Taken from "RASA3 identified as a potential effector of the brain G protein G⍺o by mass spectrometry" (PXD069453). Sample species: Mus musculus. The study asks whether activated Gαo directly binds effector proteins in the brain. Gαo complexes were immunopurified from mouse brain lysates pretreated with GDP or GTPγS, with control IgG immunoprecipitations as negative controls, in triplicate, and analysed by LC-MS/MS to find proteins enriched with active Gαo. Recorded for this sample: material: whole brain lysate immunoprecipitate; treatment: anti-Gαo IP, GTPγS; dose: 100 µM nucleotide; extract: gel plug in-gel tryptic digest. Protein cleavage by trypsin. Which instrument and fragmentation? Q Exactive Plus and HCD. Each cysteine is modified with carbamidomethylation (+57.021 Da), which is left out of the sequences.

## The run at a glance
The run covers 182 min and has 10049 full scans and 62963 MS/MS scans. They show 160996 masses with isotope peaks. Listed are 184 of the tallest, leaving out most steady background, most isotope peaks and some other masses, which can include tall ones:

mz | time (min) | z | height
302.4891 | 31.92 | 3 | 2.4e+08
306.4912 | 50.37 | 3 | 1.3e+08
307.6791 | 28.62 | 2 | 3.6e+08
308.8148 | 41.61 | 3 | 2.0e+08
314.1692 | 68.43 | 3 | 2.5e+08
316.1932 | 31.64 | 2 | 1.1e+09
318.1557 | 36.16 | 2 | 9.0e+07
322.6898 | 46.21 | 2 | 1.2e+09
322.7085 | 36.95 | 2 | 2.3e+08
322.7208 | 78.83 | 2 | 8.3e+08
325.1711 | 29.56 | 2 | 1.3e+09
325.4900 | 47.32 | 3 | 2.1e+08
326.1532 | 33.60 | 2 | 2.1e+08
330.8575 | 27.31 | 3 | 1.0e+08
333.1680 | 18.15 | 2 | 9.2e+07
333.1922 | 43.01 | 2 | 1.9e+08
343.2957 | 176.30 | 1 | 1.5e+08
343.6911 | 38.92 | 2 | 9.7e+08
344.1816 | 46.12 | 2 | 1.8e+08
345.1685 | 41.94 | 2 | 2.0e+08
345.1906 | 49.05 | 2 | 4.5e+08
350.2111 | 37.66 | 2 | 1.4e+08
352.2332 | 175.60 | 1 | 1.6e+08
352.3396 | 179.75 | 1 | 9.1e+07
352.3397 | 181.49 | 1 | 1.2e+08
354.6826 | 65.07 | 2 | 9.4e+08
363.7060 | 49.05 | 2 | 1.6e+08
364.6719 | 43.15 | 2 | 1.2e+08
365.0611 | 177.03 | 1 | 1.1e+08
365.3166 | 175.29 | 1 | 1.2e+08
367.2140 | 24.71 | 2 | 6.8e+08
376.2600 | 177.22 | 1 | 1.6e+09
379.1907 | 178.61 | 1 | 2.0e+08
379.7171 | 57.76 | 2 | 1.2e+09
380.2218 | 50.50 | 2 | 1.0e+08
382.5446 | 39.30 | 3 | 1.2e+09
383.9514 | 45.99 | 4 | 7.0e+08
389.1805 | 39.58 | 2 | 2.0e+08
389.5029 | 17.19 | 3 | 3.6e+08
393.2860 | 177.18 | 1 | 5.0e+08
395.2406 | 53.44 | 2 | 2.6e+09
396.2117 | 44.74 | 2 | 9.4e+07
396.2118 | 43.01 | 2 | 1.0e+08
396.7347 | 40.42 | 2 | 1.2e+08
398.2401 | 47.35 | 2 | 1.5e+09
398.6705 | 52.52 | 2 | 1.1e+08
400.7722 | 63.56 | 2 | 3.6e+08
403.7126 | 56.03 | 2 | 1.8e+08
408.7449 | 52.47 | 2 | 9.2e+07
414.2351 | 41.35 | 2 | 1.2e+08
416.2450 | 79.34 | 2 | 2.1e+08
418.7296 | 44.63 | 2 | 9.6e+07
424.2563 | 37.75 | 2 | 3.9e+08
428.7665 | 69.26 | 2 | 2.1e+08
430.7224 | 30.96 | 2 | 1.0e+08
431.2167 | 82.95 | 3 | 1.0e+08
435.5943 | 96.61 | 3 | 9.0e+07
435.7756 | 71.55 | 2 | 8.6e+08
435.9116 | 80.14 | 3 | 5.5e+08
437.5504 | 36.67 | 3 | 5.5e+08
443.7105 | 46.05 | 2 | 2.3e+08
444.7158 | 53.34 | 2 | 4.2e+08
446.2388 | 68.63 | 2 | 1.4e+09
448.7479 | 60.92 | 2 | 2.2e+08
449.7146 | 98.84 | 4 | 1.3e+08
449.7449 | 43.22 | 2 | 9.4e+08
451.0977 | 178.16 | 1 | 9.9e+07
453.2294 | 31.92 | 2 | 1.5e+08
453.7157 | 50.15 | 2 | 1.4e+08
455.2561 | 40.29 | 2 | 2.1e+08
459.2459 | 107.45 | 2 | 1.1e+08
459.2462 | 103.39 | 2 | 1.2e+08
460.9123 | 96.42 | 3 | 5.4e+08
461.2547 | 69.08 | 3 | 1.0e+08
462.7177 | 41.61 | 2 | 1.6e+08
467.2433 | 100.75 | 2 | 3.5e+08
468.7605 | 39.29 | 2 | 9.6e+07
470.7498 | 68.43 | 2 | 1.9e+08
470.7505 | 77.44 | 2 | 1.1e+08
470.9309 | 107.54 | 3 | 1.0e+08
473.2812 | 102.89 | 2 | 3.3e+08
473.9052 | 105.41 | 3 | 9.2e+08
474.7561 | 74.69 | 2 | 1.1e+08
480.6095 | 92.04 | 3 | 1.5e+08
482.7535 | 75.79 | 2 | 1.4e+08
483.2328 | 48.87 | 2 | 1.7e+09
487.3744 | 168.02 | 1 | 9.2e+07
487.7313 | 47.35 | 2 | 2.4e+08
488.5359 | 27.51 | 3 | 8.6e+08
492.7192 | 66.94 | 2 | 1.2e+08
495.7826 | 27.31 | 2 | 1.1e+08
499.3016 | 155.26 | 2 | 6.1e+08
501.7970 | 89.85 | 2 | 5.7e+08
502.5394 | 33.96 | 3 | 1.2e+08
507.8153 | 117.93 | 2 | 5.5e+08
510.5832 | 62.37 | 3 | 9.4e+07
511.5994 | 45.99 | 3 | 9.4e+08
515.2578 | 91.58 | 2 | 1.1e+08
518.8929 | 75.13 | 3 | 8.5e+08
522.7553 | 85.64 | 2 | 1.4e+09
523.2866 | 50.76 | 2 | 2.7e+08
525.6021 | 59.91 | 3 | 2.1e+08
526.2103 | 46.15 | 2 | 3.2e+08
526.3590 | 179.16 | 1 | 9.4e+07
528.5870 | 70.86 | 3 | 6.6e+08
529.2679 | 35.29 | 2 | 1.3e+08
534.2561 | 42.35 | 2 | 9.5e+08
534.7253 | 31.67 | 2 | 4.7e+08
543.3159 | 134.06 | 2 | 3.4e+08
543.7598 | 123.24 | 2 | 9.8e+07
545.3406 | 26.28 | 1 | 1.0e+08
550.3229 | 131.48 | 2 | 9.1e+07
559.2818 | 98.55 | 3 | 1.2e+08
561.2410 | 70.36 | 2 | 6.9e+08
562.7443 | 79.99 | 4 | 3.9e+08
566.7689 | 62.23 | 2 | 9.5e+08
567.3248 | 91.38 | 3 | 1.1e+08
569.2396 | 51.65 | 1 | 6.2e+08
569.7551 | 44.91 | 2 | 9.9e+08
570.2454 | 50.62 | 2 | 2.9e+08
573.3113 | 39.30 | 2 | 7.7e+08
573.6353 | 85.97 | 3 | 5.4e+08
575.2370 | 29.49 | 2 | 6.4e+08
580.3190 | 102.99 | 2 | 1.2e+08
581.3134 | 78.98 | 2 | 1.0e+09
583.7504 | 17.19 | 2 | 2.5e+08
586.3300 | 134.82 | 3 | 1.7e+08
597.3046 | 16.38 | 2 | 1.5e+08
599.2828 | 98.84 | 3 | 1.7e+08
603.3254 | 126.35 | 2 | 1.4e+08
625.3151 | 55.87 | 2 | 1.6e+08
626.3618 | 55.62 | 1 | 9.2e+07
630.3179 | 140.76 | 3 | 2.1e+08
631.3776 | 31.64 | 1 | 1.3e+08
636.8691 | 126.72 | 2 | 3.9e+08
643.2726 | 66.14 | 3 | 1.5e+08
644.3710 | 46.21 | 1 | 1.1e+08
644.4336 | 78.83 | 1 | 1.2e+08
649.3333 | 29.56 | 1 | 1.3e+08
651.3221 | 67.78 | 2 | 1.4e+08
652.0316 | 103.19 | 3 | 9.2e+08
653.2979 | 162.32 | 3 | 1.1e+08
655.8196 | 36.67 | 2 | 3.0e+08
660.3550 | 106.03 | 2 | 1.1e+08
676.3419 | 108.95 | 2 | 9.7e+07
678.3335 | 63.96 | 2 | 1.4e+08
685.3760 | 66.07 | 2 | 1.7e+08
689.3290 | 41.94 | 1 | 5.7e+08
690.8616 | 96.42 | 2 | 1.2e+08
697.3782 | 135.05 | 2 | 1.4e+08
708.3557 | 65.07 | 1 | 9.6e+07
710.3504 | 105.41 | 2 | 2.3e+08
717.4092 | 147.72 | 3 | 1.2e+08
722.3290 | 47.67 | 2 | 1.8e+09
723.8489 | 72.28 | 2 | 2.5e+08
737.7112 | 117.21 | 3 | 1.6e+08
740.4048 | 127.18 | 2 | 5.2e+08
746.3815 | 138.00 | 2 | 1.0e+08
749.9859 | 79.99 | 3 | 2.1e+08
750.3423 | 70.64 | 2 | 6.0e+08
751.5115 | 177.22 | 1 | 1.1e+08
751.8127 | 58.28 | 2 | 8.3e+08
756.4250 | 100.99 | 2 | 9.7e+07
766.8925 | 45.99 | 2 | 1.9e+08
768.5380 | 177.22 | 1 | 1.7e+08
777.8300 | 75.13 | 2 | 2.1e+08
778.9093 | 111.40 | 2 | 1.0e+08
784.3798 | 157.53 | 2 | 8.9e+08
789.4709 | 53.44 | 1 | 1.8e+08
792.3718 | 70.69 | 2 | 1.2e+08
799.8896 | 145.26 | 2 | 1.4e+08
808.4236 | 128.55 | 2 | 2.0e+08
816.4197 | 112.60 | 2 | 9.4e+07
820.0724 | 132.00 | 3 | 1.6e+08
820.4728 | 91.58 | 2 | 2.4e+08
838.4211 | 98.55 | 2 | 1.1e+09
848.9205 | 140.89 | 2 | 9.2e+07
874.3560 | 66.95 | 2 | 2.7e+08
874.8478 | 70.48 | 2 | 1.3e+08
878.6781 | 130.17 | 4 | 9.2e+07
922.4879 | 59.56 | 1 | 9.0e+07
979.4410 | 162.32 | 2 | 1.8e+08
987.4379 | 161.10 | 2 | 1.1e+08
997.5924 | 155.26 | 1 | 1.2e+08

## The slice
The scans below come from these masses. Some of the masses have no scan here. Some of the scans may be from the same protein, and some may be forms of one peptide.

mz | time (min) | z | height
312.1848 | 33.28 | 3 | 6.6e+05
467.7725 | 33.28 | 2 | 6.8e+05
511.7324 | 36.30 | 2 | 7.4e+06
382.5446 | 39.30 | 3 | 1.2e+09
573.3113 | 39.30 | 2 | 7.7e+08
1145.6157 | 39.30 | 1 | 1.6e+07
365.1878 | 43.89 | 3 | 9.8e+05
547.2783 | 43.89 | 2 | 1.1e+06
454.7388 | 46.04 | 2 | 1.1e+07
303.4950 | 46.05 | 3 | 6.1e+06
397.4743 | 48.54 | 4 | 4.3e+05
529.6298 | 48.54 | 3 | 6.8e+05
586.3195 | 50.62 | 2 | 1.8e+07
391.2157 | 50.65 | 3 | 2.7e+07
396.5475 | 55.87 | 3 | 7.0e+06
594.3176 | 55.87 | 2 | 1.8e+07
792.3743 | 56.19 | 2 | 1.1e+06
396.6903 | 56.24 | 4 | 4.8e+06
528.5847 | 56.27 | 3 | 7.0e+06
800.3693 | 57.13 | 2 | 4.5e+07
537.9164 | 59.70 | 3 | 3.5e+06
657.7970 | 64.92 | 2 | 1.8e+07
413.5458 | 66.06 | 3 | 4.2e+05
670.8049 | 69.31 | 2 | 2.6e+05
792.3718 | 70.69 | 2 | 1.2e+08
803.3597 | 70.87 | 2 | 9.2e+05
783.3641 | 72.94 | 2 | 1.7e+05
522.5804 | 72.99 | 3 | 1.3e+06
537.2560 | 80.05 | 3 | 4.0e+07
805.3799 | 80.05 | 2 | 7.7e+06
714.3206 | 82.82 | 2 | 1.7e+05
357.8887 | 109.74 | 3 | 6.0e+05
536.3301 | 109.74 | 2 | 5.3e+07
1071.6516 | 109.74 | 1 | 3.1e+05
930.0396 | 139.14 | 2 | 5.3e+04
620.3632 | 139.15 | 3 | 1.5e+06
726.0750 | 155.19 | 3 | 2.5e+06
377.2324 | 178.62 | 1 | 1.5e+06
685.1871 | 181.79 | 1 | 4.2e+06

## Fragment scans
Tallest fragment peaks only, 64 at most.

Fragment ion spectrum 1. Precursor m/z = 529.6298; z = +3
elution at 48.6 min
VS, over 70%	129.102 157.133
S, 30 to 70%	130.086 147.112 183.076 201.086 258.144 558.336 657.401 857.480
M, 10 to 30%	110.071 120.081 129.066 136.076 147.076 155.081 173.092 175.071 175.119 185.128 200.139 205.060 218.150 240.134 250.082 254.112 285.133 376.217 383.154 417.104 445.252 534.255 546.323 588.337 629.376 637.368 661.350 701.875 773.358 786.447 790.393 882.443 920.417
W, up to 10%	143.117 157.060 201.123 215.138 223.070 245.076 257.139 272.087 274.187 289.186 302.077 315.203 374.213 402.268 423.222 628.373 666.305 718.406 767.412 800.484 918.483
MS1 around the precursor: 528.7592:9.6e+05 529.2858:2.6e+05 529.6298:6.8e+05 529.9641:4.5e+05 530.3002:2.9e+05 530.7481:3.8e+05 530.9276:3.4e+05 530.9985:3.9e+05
Possible peptides: {"AIEKNLKEDGISAAK": "firm"}
Marked peaks: y1-H2O at 129.10; y1-NH3 at 130.09; y1 at 147.11; a2 at 157.13; b2 at 185.13; y2-H2O at 200.14; y2-NH3 at 201.12; y2 at 218.15; internal GIS-H2O at 240.13; internal GIS at 258.14; y3 at 289.19; y4 at 376.22; y6 at 546.32; y7 at 661.35; y13²⁺ at 701.88; y8-NH3 at 773.36; y8 at 790.39; y9 at 918.48

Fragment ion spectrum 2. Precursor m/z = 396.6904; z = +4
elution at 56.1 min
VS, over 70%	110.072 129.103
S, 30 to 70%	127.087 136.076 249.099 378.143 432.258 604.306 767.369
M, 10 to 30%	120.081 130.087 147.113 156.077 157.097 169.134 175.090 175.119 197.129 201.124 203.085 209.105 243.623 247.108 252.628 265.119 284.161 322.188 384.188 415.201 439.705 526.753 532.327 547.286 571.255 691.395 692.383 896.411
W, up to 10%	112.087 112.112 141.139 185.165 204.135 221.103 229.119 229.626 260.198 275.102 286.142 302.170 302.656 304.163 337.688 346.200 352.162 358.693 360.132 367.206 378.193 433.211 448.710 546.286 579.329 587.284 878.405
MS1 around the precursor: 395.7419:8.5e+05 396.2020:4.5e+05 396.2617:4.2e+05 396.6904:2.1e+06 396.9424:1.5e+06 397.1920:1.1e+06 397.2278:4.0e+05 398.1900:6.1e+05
Possible peptides: {"AMDTLGVEYGDKER": "firm"}
Marked peaks: immonium R-NH3 at 112.09; immonium Y at 136.08; a2 at 175.09; y1 at 175.12; b2 at 203.09; internal GVE at 286.14; y5²⁺ at 302.66; y2 at 304.16; y6²⁺ at 384.19; y3 at 432.26; y7-H2O²⁺ at 439.71; y7²⁺ at 448.71; y9²⁺ at 526.75; y4 at 547.29; b6-H2O at 571.26; y5-NH3 at 587.28; y5 at 604.31; y6 at 767.37; y7-H2O at 878.41; y7 at 896.41

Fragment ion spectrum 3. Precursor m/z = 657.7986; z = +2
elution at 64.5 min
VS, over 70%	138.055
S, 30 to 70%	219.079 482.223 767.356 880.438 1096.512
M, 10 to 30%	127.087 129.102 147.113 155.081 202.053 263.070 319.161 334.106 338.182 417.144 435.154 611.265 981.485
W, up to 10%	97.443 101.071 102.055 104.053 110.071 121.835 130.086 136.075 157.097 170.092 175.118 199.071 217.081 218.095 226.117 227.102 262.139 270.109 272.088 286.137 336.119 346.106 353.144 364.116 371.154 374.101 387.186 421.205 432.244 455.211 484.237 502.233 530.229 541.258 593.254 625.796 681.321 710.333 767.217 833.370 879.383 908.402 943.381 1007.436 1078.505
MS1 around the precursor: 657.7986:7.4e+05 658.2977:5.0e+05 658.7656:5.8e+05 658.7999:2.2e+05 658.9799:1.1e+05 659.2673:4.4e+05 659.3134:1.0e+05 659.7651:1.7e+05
Possible peptides: {"AM[+15.9949]DTLGVEYGDK": "firm"}
Marked peaks: immonium E at 102.06; immonium M at 104.05; y1-H2O at 129.10; y1-NH3 at 130.09; immonium Y at 136.08; y1 at 147.11; b2-CH4SO at 155.08; internal GV at 157.10; internal DT-H2O at 199.07; internal DT at 217.08; b2 at 219.08; y2 at 262.14; internal M[+15.9949]D at 263.07; b3-CH4SO at 270.11; internal GVE at 286.14; y3 at 319.16; b3 at 334.11; internal YGD at 336.12; internal M[+15.9949]DT-H2O at 346.11; internal M[+15.9949]DT at 364.12; b4-CH4SO at 371.15; internal DTLG at 387.19; b4-H2O at 417.14; b4 at 435.15; y4 at 482.22; b5-CH4SO at 484.24; b5-H2O at 530.23; b6-CH4SO at 541.26; y5-H2O at 593.25; y5 at 611.27; precursor-CH4SO²⁺ at 625.80; y6 at 710.33; y7 at 767.36; b8 at 833.37; y8 at 880.44; y9 at 981.49; y10-H2O at 1078.51; y10 at 1096.51

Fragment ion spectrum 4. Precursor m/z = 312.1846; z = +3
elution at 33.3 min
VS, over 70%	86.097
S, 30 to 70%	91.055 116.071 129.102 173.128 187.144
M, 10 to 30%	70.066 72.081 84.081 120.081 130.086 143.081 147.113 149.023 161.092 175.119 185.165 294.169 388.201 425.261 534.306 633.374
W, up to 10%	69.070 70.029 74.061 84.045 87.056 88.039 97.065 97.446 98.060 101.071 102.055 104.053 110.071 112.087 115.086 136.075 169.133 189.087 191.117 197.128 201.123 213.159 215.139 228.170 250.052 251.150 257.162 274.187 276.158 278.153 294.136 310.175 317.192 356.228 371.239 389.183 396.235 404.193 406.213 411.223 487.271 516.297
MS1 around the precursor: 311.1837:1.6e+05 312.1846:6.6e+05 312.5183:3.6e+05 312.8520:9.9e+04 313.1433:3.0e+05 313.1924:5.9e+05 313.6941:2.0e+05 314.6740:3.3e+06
Possible peptides: {"STIVKQMK": "firm"}
Marked peaks: immonium V at 72.08; y1²⁺ at 74.06; immonium Q-NH3 at 84.05; immonium K-NH3 at 84.08; immonium L/I at 86.10; immonium Q at 101.07; immonium M at 104.05; y1-H2O at 129.10; y1-NH3 at 130.09; y1 at 147.11; a2 at 161.09; b2 at 189.09; y2 at 278.15; y5²⁺ at 317.19; internal VKQ at 356.23; y3-H2O at 388.20; y3-NH3 at 389.18; y3 at 406.21; internal VKQM at 487.27; y4-H2O at 516.30; y4 at 534.31; y5 at 633.37

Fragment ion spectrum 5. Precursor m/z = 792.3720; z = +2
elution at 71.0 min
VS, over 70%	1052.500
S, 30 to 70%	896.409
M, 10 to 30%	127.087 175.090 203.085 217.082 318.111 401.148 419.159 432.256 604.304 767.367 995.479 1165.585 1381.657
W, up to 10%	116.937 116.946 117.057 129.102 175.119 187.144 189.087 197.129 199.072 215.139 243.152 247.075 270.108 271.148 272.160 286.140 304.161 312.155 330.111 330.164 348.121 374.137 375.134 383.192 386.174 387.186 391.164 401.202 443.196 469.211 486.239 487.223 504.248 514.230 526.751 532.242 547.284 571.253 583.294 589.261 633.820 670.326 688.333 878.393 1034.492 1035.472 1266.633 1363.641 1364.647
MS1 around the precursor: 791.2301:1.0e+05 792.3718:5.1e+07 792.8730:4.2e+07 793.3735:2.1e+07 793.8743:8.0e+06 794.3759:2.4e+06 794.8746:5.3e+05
Same neutral mass as scan 2, at another charge, but 15 min later. The peaks in common include that scan's y1, y2, y3, y4, y5, y6, y7 and y9²⁺.
Possible peptides: {"AMDTLGVEYGDKER": "firm"}
Marked peaks: a2 at 175.09; y1 at 175.12; internal TL-CO at 187.14; internal DT-CO at 189.09; internal TL-H2O at 197.13; internal DT-H2O at 199.07; b2 at 203.09; internal TL at 215.14; internal DT at 217.08; internal MD at 247.08; internal TLG at 272.16; internal GVE at 286.14; y2 at 304.16; internal DTL-H2O at 312.16; b3 at 318.11; internal MDT-H2O at 330.11; internal DTL at 330.16; internal MDT at 348.12; internal DTLG at 387.19; a4 at 391.16; b4-H2O at 401.15; b4 at 419.16; y3 at 432.26; a5 at 504.25; b5-H2O at 514.23; y9²⁺ at 526.75; b5 at 532.24; y4 at 547.28; b6-H2O at 571.25; y10²⁺ at 583.29; b6 at 589.26; y5 at 604.30; y11²⁺ at 633.82; b7-H2O at 670.33; b7 at 688.33; y6 at 767.37; y7-H2O at 878.39; y7 at 896.41; y8 at 995.48; y9-H2O at 1034.49; y9-NH3 at 1035.47; y9 at 1052.50; y10 at 1165.59; y11 at 1266.63; y12-H2O at 1363.64; y12-H2O isotope at 1364.65; y12 at 1381.66

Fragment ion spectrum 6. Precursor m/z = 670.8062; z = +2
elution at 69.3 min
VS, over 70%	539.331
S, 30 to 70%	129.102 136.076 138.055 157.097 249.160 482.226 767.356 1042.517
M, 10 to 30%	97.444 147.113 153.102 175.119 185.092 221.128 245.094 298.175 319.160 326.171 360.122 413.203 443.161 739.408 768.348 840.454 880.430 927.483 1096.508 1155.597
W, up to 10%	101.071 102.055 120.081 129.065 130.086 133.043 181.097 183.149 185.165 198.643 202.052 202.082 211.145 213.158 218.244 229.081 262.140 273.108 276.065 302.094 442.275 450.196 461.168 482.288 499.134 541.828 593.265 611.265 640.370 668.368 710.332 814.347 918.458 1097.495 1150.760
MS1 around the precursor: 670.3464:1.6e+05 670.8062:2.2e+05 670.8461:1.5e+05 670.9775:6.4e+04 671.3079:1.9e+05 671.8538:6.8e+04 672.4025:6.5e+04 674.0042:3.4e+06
Against scan 3, the neutral mass is about 26.02 Da heavier. Recurring here: scan 3's y2, y3, y4, y5, y6, y7, y8 and y10. Shifted by that mass: scan 3's b2 to 245.09, b3 to 360.12, b4 to 461.17.
Possible peptides: {"[+26.0157]-AM[+15.9949]DTLGVEYGDK": "good"}
Marked peaks: immonium E at 102.06; y1-H2O at 129.10; y1-NH3 at 130.09; immonium Y at 136.08; y1 at 147.11; b2-CH4SO at 181.10; b2 at 245.09; y2 at 262.14; y3 at 319.16; b3 at 360.12; b4-H2O at 443.16; b4 at 461.17; y4 at 482.23; y5 at 611.27; y6 at 710.33; y7 at 767.36; y8 at 880.43; y10 at 1096.51

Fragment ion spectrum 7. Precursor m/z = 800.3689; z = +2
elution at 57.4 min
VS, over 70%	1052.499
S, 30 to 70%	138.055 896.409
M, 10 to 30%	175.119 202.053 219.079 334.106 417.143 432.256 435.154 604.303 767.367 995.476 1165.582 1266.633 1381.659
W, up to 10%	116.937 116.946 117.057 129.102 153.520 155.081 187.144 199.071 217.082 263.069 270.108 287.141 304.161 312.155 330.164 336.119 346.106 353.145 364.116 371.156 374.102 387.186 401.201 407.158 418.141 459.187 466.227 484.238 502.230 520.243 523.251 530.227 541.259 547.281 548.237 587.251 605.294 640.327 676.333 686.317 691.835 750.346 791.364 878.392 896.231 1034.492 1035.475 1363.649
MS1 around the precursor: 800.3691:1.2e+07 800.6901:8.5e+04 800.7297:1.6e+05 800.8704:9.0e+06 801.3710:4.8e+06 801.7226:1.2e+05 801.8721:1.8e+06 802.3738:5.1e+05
Relative to scan 2, the neutral mass is about 15.99 Da heavier. Shared peaks include that scan's y1, y2, y3, y4, y5, y6 and y7. Moved by the same mass: scan 2's b2 to 219.08.
Possible peptides: {"AM[+15.9949]DTLGVEYGDKER": "firm"}
Marked peaks: b2-CH4SO at 155.08; y1 at 175.12; internal DT-H2O at 199.07; internal DT at 217.08; b2 at 219.08; internal M[+15.9949]D at 263.07; b3-CH4SO at 270.11; y2 at 304.16; internal DTL-H2O at 312.16; internal DTL at 330.16; b3 at 334.11; internal YGD at 336.12; internal M[+15.9949]DT-H2O at 346.11; internal M[+15.9949]DT at 364.12; b4-CH4SO at 371.16; internal DTLG at 387.19; a4 at 407.16; b4-H2O at 417.14; y3 at 432.26; b4 at 435.15; b5-CH4SO at 484.24; a5 at 520.24; b5-H2O at 530.23; b6-CH4SO at 541.26; y4 at 547.28; b5 at 548.24; b6-H2O at 587.25; y5 at 604.30; b7-CH4SO at 640.33; b7-H2O at 686.32; y6-NH3 at 750.35; y6 at 767.37; precursor-H2O²⁺ at 791.36; y7-H2O at 878.39; y7 at 896.41; y8 at 995.48; y9-H2O at 1034.49; y9-NH3 at 1035.48; y9 at 1052.50; y10 at 1165.58; y11 at 1266.63; y12-H2O at 1363.65; y12 at 1381.66

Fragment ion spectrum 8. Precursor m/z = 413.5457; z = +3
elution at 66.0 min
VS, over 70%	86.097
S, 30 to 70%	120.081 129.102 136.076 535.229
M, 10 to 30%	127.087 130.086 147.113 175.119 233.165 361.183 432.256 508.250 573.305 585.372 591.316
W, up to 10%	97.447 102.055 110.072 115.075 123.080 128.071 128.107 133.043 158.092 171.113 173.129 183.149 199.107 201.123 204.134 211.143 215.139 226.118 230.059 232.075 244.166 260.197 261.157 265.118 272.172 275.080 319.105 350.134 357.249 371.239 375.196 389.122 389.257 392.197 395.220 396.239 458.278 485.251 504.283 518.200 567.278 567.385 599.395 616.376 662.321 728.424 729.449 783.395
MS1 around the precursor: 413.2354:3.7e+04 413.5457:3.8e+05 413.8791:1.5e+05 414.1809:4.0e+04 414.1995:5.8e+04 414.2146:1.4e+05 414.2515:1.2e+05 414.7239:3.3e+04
Possible peptides: {"KLFDSICNNK": "firm"}
Marked peaks: immonium L/I at 86.10; immonium F at 120.08; y1-H2O at 129.10; y1-NH3 at 130.09; immonium C(cam) at 133.04; y1 at 147.11; internal SI-CO at 173.13; internal SI at 201.12; y2 at 261.16; internal CN at 275.08; internal FDS at 350.13; b3-H2O at 371.24; y3 at 375.20; internal CNN at 389.12; b3 at 389.26; b4 at 504.28; y4-NH3 at 518.20; y4 at 535.23; b5-H2O at 573.31; b5 at 591.32

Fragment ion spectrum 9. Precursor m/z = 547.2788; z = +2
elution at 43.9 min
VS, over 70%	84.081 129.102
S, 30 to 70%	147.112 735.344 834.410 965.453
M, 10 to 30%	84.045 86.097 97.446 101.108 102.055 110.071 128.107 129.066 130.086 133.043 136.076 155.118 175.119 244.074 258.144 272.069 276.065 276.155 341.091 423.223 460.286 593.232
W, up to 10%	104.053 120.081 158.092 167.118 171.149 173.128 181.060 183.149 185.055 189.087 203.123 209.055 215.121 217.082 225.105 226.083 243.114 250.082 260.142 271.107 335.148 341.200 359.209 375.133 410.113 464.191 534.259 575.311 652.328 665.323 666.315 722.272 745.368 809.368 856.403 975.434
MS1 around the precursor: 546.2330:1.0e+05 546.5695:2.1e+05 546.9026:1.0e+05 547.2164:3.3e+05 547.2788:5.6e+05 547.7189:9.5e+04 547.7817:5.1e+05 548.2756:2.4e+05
Possible peptides: {"KMVCDVVSR": "firm"}
Marked peaks: immonium K-NH3 at 84.08; a1 at 101.11; immonium M at 104.05; immonium C(cam) at 133.04; y1-NH3 at 158.09; y1 at 175.12; b2-NH3 at 243.11; b2 at 260.14; b3-H2O at 341.20; b3 at 359.21; internal VCD at 375.13; y4 at 460.29; y5 at 575.31; y6 at 735.34; y7 at 834.41; y8 at 965.45

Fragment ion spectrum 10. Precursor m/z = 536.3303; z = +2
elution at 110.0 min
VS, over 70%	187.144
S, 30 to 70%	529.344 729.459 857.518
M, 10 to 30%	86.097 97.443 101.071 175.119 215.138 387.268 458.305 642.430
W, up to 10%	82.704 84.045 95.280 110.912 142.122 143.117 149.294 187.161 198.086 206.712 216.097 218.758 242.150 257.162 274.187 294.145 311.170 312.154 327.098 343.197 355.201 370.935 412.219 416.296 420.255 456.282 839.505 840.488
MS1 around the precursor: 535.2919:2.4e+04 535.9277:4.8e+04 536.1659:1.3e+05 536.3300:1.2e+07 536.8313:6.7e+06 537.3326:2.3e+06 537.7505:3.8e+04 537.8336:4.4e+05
Possible peptides: {"TIQSLAAIVR": "firm"}
Marked peaks: immonium Q-NH3 at 84.05; immonium L/I at 86.10; immonium Q at 101.07; y1 at 175.12; a2 at 187.14; internal QS-H2O at 198.09; b2 at 215.14; internal QS at 216.10; internal IQ at 242.15; y2-NH3 at 257.16; y2 at 274.19; b3 at 343.20; y3 at 387.27; b4-H2O at 412.22; y8-H2O²⁺ at 420.26; y4 at 458.31; y5 at 529.34; y6 at 642.43; y7 at 729.46; y8-H2O at 839.51; y8-NH3 at 840.49; y8 at 857.52

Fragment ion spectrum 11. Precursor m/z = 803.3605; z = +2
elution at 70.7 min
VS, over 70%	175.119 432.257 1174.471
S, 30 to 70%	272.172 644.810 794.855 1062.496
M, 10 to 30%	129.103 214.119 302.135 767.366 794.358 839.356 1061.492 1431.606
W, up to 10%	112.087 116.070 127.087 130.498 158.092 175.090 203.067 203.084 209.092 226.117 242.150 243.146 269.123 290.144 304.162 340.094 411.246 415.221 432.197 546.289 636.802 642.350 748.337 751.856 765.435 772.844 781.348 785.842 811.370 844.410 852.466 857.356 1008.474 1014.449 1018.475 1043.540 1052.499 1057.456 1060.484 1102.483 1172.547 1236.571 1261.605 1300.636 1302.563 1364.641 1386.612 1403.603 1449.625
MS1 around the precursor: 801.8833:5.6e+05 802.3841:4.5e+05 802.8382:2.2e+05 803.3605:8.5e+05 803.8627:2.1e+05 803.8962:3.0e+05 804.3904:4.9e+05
Possible peptides: no peptide assigned

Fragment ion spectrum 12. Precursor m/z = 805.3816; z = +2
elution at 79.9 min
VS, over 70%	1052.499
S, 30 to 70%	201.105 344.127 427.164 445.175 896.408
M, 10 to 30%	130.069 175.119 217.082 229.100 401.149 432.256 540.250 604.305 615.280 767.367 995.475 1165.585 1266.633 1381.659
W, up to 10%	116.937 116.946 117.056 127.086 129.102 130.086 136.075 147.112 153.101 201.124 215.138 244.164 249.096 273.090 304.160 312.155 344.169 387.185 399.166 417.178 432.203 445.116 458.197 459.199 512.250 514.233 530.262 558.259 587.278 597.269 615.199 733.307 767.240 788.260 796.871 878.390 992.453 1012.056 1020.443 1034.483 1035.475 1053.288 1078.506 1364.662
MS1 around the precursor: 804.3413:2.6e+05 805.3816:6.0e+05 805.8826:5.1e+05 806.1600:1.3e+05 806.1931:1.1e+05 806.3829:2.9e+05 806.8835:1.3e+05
Relative to scan 2, this peptide measures about 26.02 Da heavier. Shared peaks include that scan's y1, y2, y3, y5, y6 and y7. Moved by the same mass: scan 2's b2 to 229.10.
Possible peptides: {"[+26.0157]-AMDTLGVEYGDKER": "good"}
Marked peaks: immonium Y at 136.08; y1 at 175.12; a2 at 201.11; internal TL at 215.14; internal DT at 217.08; b2 at 229.10; y2 at 304.16; b3 at 344.13; internal DTLG at 387.19; a4 at 417.18; b4-H2O at 427.16; y3 at 432.26; b4 at 445.18; a5 at 530.26; b5-H2O at 540.25; b5 at 558.26; y5-NH3 at 587.28; b6-H2O at 597.27; y5 at 604.31; b6 at 615.28; y6 at 767.37; precursor-NH3²⁺ at 796.87; y7 at 896.41; y8 at 995.48; y9-H2O at 1034.48; y9-NH3 at 1035.48; y9 at 1052.50; y10 at 1165.59; y11 at 1266.63; y12 at 1381.66

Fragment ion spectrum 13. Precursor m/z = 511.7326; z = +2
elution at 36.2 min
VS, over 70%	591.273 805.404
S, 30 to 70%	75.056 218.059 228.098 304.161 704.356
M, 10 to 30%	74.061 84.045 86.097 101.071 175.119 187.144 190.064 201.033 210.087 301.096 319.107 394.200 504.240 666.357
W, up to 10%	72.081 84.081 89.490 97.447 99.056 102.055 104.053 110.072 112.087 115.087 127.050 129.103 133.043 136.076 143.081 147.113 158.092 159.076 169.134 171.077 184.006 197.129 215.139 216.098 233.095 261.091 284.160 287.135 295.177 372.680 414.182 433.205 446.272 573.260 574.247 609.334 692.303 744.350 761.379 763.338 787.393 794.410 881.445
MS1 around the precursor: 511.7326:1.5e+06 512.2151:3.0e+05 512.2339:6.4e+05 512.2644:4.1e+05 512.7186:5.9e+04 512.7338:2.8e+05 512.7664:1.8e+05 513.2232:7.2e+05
Possible peptides: {"GCTLSAEER": "firm"}
Marked peaks: immonium T at 74.06; immonium E-H2O at 84.05; immonium L/I at 86.10; immonium E at 102.06; immonium R-NH3 at 112.09; immonium C(cam) at 133.04; y1-NH3 at 158.09; internal SA at 159.08; y1 at 175.12; internal TL-CO at 187.14; a2 at 190.06; internal TL-H2O at 197.13; internal TL at 215.14; b2 at 218.06; y2-NH3 at 287.14; b3-H2O at 301.10; y2 at 304.16; b3 at 319.11; y7-H2O²⁺ at 394.20; b4-H2O at 414.18; y3 at 433.21; y4 at 504.24; y5-H2O at 573.26; y5-NH3 at 574.25; y5 at 591.27; y6 at 704.36; y7-H2O at 787.39; y7 at 805.40

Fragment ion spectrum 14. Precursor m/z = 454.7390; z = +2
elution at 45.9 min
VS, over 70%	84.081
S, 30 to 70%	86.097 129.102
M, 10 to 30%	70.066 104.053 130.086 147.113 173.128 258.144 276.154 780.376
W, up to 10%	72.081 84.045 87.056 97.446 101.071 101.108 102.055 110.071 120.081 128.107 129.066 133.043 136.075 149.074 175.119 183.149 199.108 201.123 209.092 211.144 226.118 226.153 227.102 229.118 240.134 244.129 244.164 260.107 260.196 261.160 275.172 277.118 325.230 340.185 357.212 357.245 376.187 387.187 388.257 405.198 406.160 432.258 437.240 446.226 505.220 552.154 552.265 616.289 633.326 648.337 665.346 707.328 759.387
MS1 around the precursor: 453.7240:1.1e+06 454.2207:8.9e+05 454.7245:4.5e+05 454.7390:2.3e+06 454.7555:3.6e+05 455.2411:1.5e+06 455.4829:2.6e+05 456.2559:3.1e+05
Possible peptides: {"KDLFEEK": "tentative", "KDIFEEK": "tentative"}
Marked peaks, taking the likeliest candidate: immonium E-H2O at 84.05; immonium K-NH3 at 84.08; immonium L/I at 86.10; a1 at 101.11; immonium E at 102.06; immonium F at 120.08; y1-H2O at 129.10; y1-NH3 at 130.09; y1 at 147.11; b2-H2O at 226.12; b2-NH3 at 227.10; b2 at 244.13; y2-H2O at 258.14; y2 at 276.15; b3-NH3 at 340.19; b3 at 357.21; internal DLF at 376.19; y3-H2O at 387.19; y3 at 405.20; internal FEE at 406.16; precursor-NH3²⁺ at 446.23; y4 at 552.27; b5-NH3 at 616.29; b5 at 633.33; y5 at 665.35; y6 at 780.38

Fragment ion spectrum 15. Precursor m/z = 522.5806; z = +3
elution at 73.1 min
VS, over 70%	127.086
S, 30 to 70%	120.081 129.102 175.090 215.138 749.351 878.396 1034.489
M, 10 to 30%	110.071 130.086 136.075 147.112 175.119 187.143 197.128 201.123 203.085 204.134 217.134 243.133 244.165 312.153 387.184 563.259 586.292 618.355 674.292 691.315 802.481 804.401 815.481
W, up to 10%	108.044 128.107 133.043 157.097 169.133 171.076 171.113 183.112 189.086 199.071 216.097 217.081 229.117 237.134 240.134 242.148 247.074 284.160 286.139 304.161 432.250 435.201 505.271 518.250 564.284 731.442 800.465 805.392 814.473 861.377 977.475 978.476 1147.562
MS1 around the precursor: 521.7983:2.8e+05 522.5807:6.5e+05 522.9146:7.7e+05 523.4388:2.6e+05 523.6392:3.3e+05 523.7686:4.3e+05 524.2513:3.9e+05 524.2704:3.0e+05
Relative to scan 5, this peptide measures about 18.01 Da lighter. Recurring here: that scan's b2, y1, y2 and y3. Moved by the same mass: scan 5's y5 to 586.29, y6 to 749.35, y7 to 878.40, y8 to 977.48, y9 to 1034.49.
Possible peptides: {"AMDTLGVEYGD[-18.0106]KER": "good"}
Marked peaks: immonium Y at 136.08; a2 at 175.09; y1 at 175.12; b2 at 203.09; internal GVE at 286.14; y2 at 304.16; internal DTLG at 387.18; y3 at 432.25; y5 at 586.29; y6 at 749.35; y7-NH3 at 861.38; y7 at 878.40; y8 at 977.48; y9 at 1034.49; y10 at 1147.56

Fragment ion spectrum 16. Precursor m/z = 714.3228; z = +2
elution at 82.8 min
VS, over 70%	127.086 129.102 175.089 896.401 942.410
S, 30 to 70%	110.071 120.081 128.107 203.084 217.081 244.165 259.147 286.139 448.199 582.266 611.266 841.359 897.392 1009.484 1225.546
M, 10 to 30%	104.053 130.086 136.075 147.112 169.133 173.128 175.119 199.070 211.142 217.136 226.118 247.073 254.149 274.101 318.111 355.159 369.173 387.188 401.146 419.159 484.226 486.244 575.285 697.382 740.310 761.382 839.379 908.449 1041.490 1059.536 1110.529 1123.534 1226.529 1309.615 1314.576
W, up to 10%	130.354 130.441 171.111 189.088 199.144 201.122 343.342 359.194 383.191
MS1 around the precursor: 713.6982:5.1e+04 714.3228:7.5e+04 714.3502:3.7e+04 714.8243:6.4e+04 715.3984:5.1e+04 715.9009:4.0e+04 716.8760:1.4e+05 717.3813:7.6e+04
Relative to scan 5, the neutral mass is about 156.10 Da lighter. Shared peaks include that scan's b2, b3 and b4. Shifted by that mass: scan 5's y5 to 448.20 (y4 here), y6 to 611.27 (y5 here), y7 to 740.31 (y6 here), y8 to 839.38 (y7 here), y9 to 896.40 (y8 here).
Possible peptides: {"AMDTLGVEYGDKE": "firm"}
Marked peaks: immonium M at 104.05; immonium Y at 136.08; a2 at 175.09; b2 at 203.08; internal GVE at 286.14; b3 at 318.11; internal DTLG at 387.19; b4-H2O at 401.15; b4 at 419.16; y4 at 448.20; y5 at 611.27; y6 at 740.31; y7 at 839.38; y8 at 896.40; y9 at 1009.48; y10 at 1110.53; y11 at 1225.55

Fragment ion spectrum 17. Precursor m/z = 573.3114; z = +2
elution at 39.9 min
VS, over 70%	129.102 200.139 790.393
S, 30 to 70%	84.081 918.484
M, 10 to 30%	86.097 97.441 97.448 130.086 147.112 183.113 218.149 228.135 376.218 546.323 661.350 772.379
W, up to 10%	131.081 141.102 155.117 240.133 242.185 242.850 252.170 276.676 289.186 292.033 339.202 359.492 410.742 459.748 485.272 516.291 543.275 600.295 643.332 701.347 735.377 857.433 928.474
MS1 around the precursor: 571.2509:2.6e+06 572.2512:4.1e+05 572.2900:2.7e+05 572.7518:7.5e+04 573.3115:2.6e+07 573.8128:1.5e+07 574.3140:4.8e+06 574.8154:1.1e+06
Relative to scan 1, the neutral mass is about 441.26 Da lighter. Shared peaks include scan 1's y1, y2, y3, y4, y6, y7, y8 and y9.
Possible peptides: {"NLKEDGISAAK": "firm"}
Marked peaks: immonium K-NH3 at 84.08; immonium L/I at 86.10; y1-H2O at 129.10; y1-NH3 at 130.09; y1 at 147.11; a2 at 200.14; y2 at 218.15; b2 at 228.14; internal LK at 242.19; y3 at 289.19; b3-NH3 at 339.20; y4 at 376.22; y9²⁺ at 459.75; b4 at 485.27; y10²⁺ at 516.29; y6 at 546.32; b5 at 600.30; y7-H2O at 643.33; y7 at 661.35; y8-H2O at 772.38; y8 at 790.39; b8 at 857.43; y9 at 918.48; b9 at 928.47

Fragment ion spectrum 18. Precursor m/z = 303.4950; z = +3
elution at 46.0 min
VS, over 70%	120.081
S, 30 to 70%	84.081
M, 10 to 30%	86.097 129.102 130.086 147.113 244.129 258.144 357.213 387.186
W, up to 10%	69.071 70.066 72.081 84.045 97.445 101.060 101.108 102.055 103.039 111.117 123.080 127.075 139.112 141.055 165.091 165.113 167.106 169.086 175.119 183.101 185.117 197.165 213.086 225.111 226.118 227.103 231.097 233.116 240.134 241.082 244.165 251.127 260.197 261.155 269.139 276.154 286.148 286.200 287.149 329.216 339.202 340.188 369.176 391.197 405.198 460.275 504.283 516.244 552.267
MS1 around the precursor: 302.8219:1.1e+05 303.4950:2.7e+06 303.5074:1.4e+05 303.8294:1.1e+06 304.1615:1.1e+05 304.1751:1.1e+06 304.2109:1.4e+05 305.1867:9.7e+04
Possible peptides: {"KDLFEEK": "tentative", "KDIFEEK": "tentative"}
Marked peaks, taking the likeliest candidate: immonium E-H2O at 84.05; immonium K-NH3 at 84.08; immonium L/I at 86.10; a1 at 101.11; immonium E at 102.06; immonium F at 120.08; y1-H2O at 129.10; y1-NH3 at 130.09; y1 at 147.11; b2-H2O at 226.12; b2-NH3 at 227.10; b2 at 244.13; y2-H2O at 258.14; y2 at 276.15; a3 at 329.22; b3-H2O at 339.20; b3-NH3 at 340.19; b3 at 357.21; y3-H2O at 387.19; y3 at 405.20; b4 at 504.28; y4 at 552.27

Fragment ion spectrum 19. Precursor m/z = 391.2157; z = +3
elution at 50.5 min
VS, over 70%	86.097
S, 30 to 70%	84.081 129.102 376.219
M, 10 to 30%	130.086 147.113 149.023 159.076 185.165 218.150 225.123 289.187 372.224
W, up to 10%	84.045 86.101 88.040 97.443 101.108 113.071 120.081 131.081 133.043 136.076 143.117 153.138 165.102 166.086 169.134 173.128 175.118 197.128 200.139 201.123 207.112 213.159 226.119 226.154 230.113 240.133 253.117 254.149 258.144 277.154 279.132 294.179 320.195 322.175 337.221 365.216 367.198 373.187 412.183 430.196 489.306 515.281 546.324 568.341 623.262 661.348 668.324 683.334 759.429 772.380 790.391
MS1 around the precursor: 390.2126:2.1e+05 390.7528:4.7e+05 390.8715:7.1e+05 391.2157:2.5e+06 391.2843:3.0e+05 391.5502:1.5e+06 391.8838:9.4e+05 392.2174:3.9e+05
Compared with scan 17, the neutral mass is about 26.02 Da heavier. Recurring here: scan 17's y1, y2, y3, y4, y6, y7 and y8. Moved by the same mass: that scan's b2 to 254.15.
Possible peptides: {"[+26.0157]-NLKEDGISAAK": "good"}
Marked peaks: immonium E-H2O at 84.05; immonium K-NH3 at 84.08; immonium L/I at 86.10; immonium D at 88.04; immonium K at 101.11; a1 at 113.07; y1-H2O at 129.10; y1-NH3 at 130.09; internal SA-CO at 131.08; y1 at 147.11; internal SA at 159.08; y2-H2O at 200.14; y2-NH3 at 201.12; y2 at 218.15; a2 at 226.15; internal SAA at 230.11; internal KE-H2O at 240.13; b2 at 254.15; internal KE at 258.14; y3 at 289.19; y7-H2O²⁺ at 322.18; b3-NH3 at 365.22; y4 at 376.22; internal KEDG at 430.20; y5 at 489.31; y6 at 546.32; y7 at 661.35; b6 at 683.33; y8-H2O at 772.38; y8 at 790.39

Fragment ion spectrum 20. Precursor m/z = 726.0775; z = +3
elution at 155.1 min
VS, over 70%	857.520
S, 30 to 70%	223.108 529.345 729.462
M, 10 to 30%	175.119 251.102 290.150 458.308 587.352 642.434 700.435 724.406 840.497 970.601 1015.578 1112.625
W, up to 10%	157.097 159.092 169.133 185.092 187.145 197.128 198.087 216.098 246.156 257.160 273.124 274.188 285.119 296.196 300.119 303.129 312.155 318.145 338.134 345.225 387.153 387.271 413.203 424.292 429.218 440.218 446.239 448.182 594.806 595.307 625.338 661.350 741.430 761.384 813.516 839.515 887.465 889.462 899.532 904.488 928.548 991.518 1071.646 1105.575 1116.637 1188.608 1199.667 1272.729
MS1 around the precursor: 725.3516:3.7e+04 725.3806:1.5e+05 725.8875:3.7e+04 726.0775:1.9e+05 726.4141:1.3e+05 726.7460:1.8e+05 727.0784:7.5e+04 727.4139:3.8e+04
Against scan 10, this peptide measures about 1104.56 Da heavier. The peaks in common include that scan's y1, y2, y3, y4, y5, y6, y7 and y8.
Possible peptides: {"[+26.0157]-QYKPVVYSNTIQSLAAIVR": "good"}
Marked peaks: internal PV-CO at 169.13; y1 at 175.12; internal PV at 197.13; internal NT-H2O at 198.09; internal NT at 216.10; internal YS-CO at 223.11; internal YS at 251.10; y2-NH3 at 257.16; y2 at 274.19; internal SNT-H2O at 285.12; a2 at 290.15; internal PVV at 296.20; internal SNT at 303.13; b2 at 318.15; y3 at 387.27; internal KPVV at 424.29; b3-NH3 at 429.22; b3 at 446.24; y4 at 458.31; y5 at 529.35; b10-H2O²⁺ at 594.81; b5-NH3 at 625.34; y6 at 642.43; b6-NH3 at 724.41; y7 at 729.46; b6 at 741.43; y8-H2O at 839.52; y8-NH3 at 840.50; y8 at 857.52; b7-NH3 at 887.47; b7 at 904.49; y9 at 970.60; b8 at 991.52; y10 at 1071.65; b9 at 1105.58; b10-H2O at 1188.61; y12 at 1272.73

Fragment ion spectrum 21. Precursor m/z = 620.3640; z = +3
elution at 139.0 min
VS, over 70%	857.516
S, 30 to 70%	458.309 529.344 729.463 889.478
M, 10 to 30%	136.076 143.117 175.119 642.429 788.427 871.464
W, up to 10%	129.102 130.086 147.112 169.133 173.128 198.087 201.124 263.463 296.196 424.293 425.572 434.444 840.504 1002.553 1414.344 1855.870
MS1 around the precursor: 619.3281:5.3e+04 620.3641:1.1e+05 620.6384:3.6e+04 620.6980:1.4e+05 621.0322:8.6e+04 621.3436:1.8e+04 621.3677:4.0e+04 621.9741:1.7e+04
Relative to scan 10, this peptide measures about 787.42 Da heavier. Shared peaks include that scan's y1, y4, y5, y6, y7 and y8. Shifted by that mass: scan 10's b2 to 1002.55 (b9 here).
Possible peptides: {"KPVVYSNTIQSLAAIVR": "firm"}
Marked peaks: immonium Y at 136.08; internal SL-CO at 173.13; y1 at 175.12; internal SL at 201.12; internal PVV at 296.20; b4 at 424.29; y4 at 458.31; y5 at 529.34; y6 at 642.43; y7 at 729.46; b7 at 788.43; y8 at 857.52; b8-H2O at 871.46; b8 at 889.48; b9 at 1002.55

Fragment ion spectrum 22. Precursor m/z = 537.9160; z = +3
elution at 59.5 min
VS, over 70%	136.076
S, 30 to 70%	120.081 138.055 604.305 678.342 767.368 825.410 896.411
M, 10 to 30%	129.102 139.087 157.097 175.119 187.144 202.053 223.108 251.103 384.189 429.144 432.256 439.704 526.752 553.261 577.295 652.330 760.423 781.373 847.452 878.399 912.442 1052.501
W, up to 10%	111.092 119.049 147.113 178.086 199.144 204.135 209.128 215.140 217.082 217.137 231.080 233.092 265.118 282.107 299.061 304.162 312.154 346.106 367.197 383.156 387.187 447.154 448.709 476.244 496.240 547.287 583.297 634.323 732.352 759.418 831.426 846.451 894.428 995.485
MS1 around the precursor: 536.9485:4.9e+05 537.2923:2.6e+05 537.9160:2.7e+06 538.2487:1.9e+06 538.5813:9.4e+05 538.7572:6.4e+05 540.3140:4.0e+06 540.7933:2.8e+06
Relative to scan 2, this peptide measures about 27.99 Da heavier. Shared peaks include that scan's y3, y4, y5, y6, y6²⁺, y7, y7²⁺ and y9²⁺. Moved by the same mass: scan 2's b2 to 231.08.
Possible peptides: {"[+27.9949]-AMDTLGVEYGDKER": "good"}
Marked peaks: internal GV-CO at 129.10; immonium Y at 136.08; internal GV at 157.10; y1 at 175.12; internal TL-CO at 187.14; internal TL at 215.14; internal DT at 217.08; b2 at 231.08; y2 at 304.16; b3 at 346.11; y6²⁺ at 384.19; internal DTLG at 387.19; b4-H2O at 429.14; y3 at 432.26; y7-H2O²⁺ at 439.70; b4 at 447.15; y7²⁺ at 448.71; y9²⁺ at 526.75; y4 at 547.29; y10²⁺ at 583.30; y5 at 604.31; y6 at 767.37; y7-H2O at 878.40; y7 at 896.41; y8 at 995.49; y9 at 1052.50

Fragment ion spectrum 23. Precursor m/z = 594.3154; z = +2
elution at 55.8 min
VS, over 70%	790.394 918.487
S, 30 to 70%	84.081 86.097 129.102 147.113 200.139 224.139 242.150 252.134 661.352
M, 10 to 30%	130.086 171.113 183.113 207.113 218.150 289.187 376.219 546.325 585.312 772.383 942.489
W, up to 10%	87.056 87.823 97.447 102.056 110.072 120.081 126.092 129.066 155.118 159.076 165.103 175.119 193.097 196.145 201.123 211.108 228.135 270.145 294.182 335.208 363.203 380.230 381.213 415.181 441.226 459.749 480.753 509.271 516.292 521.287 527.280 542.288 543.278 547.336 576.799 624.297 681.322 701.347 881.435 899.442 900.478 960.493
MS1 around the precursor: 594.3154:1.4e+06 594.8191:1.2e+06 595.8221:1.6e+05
Relative to scan 17, the neutral mass is about 42.01 Da heavier. The peaks in common include scan 17's y3, y4, y6, y7, y8, y9, y9²⁺ and y10²⁺. Moved by the same mass: scan 17's b2 to 270.15, b4 to 527.28, b8 to 899.44.
Possible peptides: {"[+42.0106]-NLKEDGISAAK": "good"}
Marked peaks: immonium K-NH3 at 84.08; immonium L/I at 86.10; immonium N at 87.06; immonium E at 102.06; a1 at 129.07; y1-H2O at 129.10; y1-NH3 at 130.09; y1 at 147.11; internal SA at 159.08; internal GI at 171.11; y2-H2O at 200.14; y2-NH3 at 201.12; y2 at 218.15; a2 at 242.15; b2-H2O at 252.13; b2 at 270.15; y3 at 289.19; y4 at 376.22; b3-H2O at 380.23; b3-NH3 at 381.21; internal EDGI at 415.18; b8-H2O²⁺ at 441.23; y9²⁺ at 459.75; b4-H2O at 509.27; y10²⁺ at 516.29; b4 at 527.28; y6 at 546.33; precursor-H2O²⁺ at 585.31; b5-H2O at 624.30; y7 at 661.35; b6-H2O at 681.32; y8-H2O at 772.38; y8 at 790.39; b8-H2O at 881.44; b8 at 899.44; y9-H2O at 900.48; y9 at 918.49

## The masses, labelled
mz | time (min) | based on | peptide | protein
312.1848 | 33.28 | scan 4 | STIVKQMK | Gnao1 (or a close relative)
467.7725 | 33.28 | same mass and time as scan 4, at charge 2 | STIVKQMK | Gnao1 (or a close relative)
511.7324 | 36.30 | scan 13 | GCTLSAEER | Gnao1
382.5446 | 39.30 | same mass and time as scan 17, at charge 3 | NLKEDGISAAK | Gnao1
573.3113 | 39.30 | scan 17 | NLKEDGISAAK | Gnao1
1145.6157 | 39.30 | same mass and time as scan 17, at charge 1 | NLKEDGISAAK | Gnao1
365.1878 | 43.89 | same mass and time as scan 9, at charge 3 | KMVCDVVSR | Gnao1
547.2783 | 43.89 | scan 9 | KMVCDVVSR | Gnao1
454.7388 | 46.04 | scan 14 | KDLFEEK (I or L uncertain) | a variant or close relative of Gnao1
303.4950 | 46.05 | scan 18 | KDLFEEK (I or L uncertain) | a variant or close relative of Gnao1
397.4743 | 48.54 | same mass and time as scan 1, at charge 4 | AIEKNLKEDGISAAK | Gnao1
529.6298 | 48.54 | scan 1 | AIEKNLKEDGISAAK | Gnao1
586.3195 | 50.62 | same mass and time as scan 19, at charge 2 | [+26.0157]-NLKEDGISAAK | Gnao1
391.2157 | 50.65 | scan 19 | [+26.0157]-NLKEDGISAAK | Gnao1
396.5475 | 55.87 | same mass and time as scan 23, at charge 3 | [+42.0106]-NLKEDGISAAK | Gnao1
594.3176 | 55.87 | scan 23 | [+42.0106]-NLKEDGISAAK | Gnao1
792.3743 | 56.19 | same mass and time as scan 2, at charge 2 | AMDTLGVEYGDKER | Gnao1
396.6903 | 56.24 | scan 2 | AMDTLGVEYGDKER | Gnao1
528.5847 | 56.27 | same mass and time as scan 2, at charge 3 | AMDTLGVEYGDKER | Gnao1
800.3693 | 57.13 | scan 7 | AM[+15.9949]DTLGVEYGDKER | Gnao1
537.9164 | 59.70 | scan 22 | [+27.9949]-AMDTLGVEYGDKER | Gnao1
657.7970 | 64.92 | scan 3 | AM[+15.9949]DTLGVEYGDK | Gnao1
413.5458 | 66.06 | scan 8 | KLFDSICNNK | a variant or close relative of Gnao1
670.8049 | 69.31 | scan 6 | [+26.0157]-AM[+15.9949]DTLGVEYGDK | Gnao1
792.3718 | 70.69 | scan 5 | AMDTLGVEYGDKER | Gnao1
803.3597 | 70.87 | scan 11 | unknown | -
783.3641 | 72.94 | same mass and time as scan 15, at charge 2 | AMDTLGVEYGD[-18.0106]KER | Gnao1
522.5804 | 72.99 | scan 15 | AMDTLGVEYGD[-18.0106]KER | Gnao1
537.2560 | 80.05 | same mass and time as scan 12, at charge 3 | [+26.0157]-AMDTLGVEYGDKER | Gnao1
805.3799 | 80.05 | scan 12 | [+26.0157]-AMDTLGVEYGDKER | Gnao1
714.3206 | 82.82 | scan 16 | AMDTLGVEYGDKE | Gnao1
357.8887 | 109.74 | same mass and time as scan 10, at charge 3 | TIQSLAAIVR | Gnao1
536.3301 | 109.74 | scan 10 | TIQSLAAIVR | Gnao1
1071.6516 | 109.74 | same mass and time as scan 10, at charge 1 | TIQSLAAIVR | Gnao1
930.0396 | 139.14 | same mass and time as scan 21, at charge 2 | KPVVYSNTIQSLAAIVR | Gnao1
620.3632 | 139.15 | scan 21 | KPVVYSNTIQSLAAIVR | Gnao1
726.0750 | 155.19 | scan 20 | [+26.0157]-QYKPVVYSNTIQSLAAIVR | Gnao1
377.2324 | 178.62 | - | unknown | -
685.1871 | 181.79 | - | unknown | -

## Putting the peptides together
- Scans 1, 2, 3, 4, 5, 6, 7, 8, 9, 10, 12, 13, 14, 15, 16, 17, 18, 19, 20, 21, 22 and 23: 13 peptides of Guanine nucleotide-binding protein G(o) subunit alpha (Gnao1, P18872) or of its close relatives.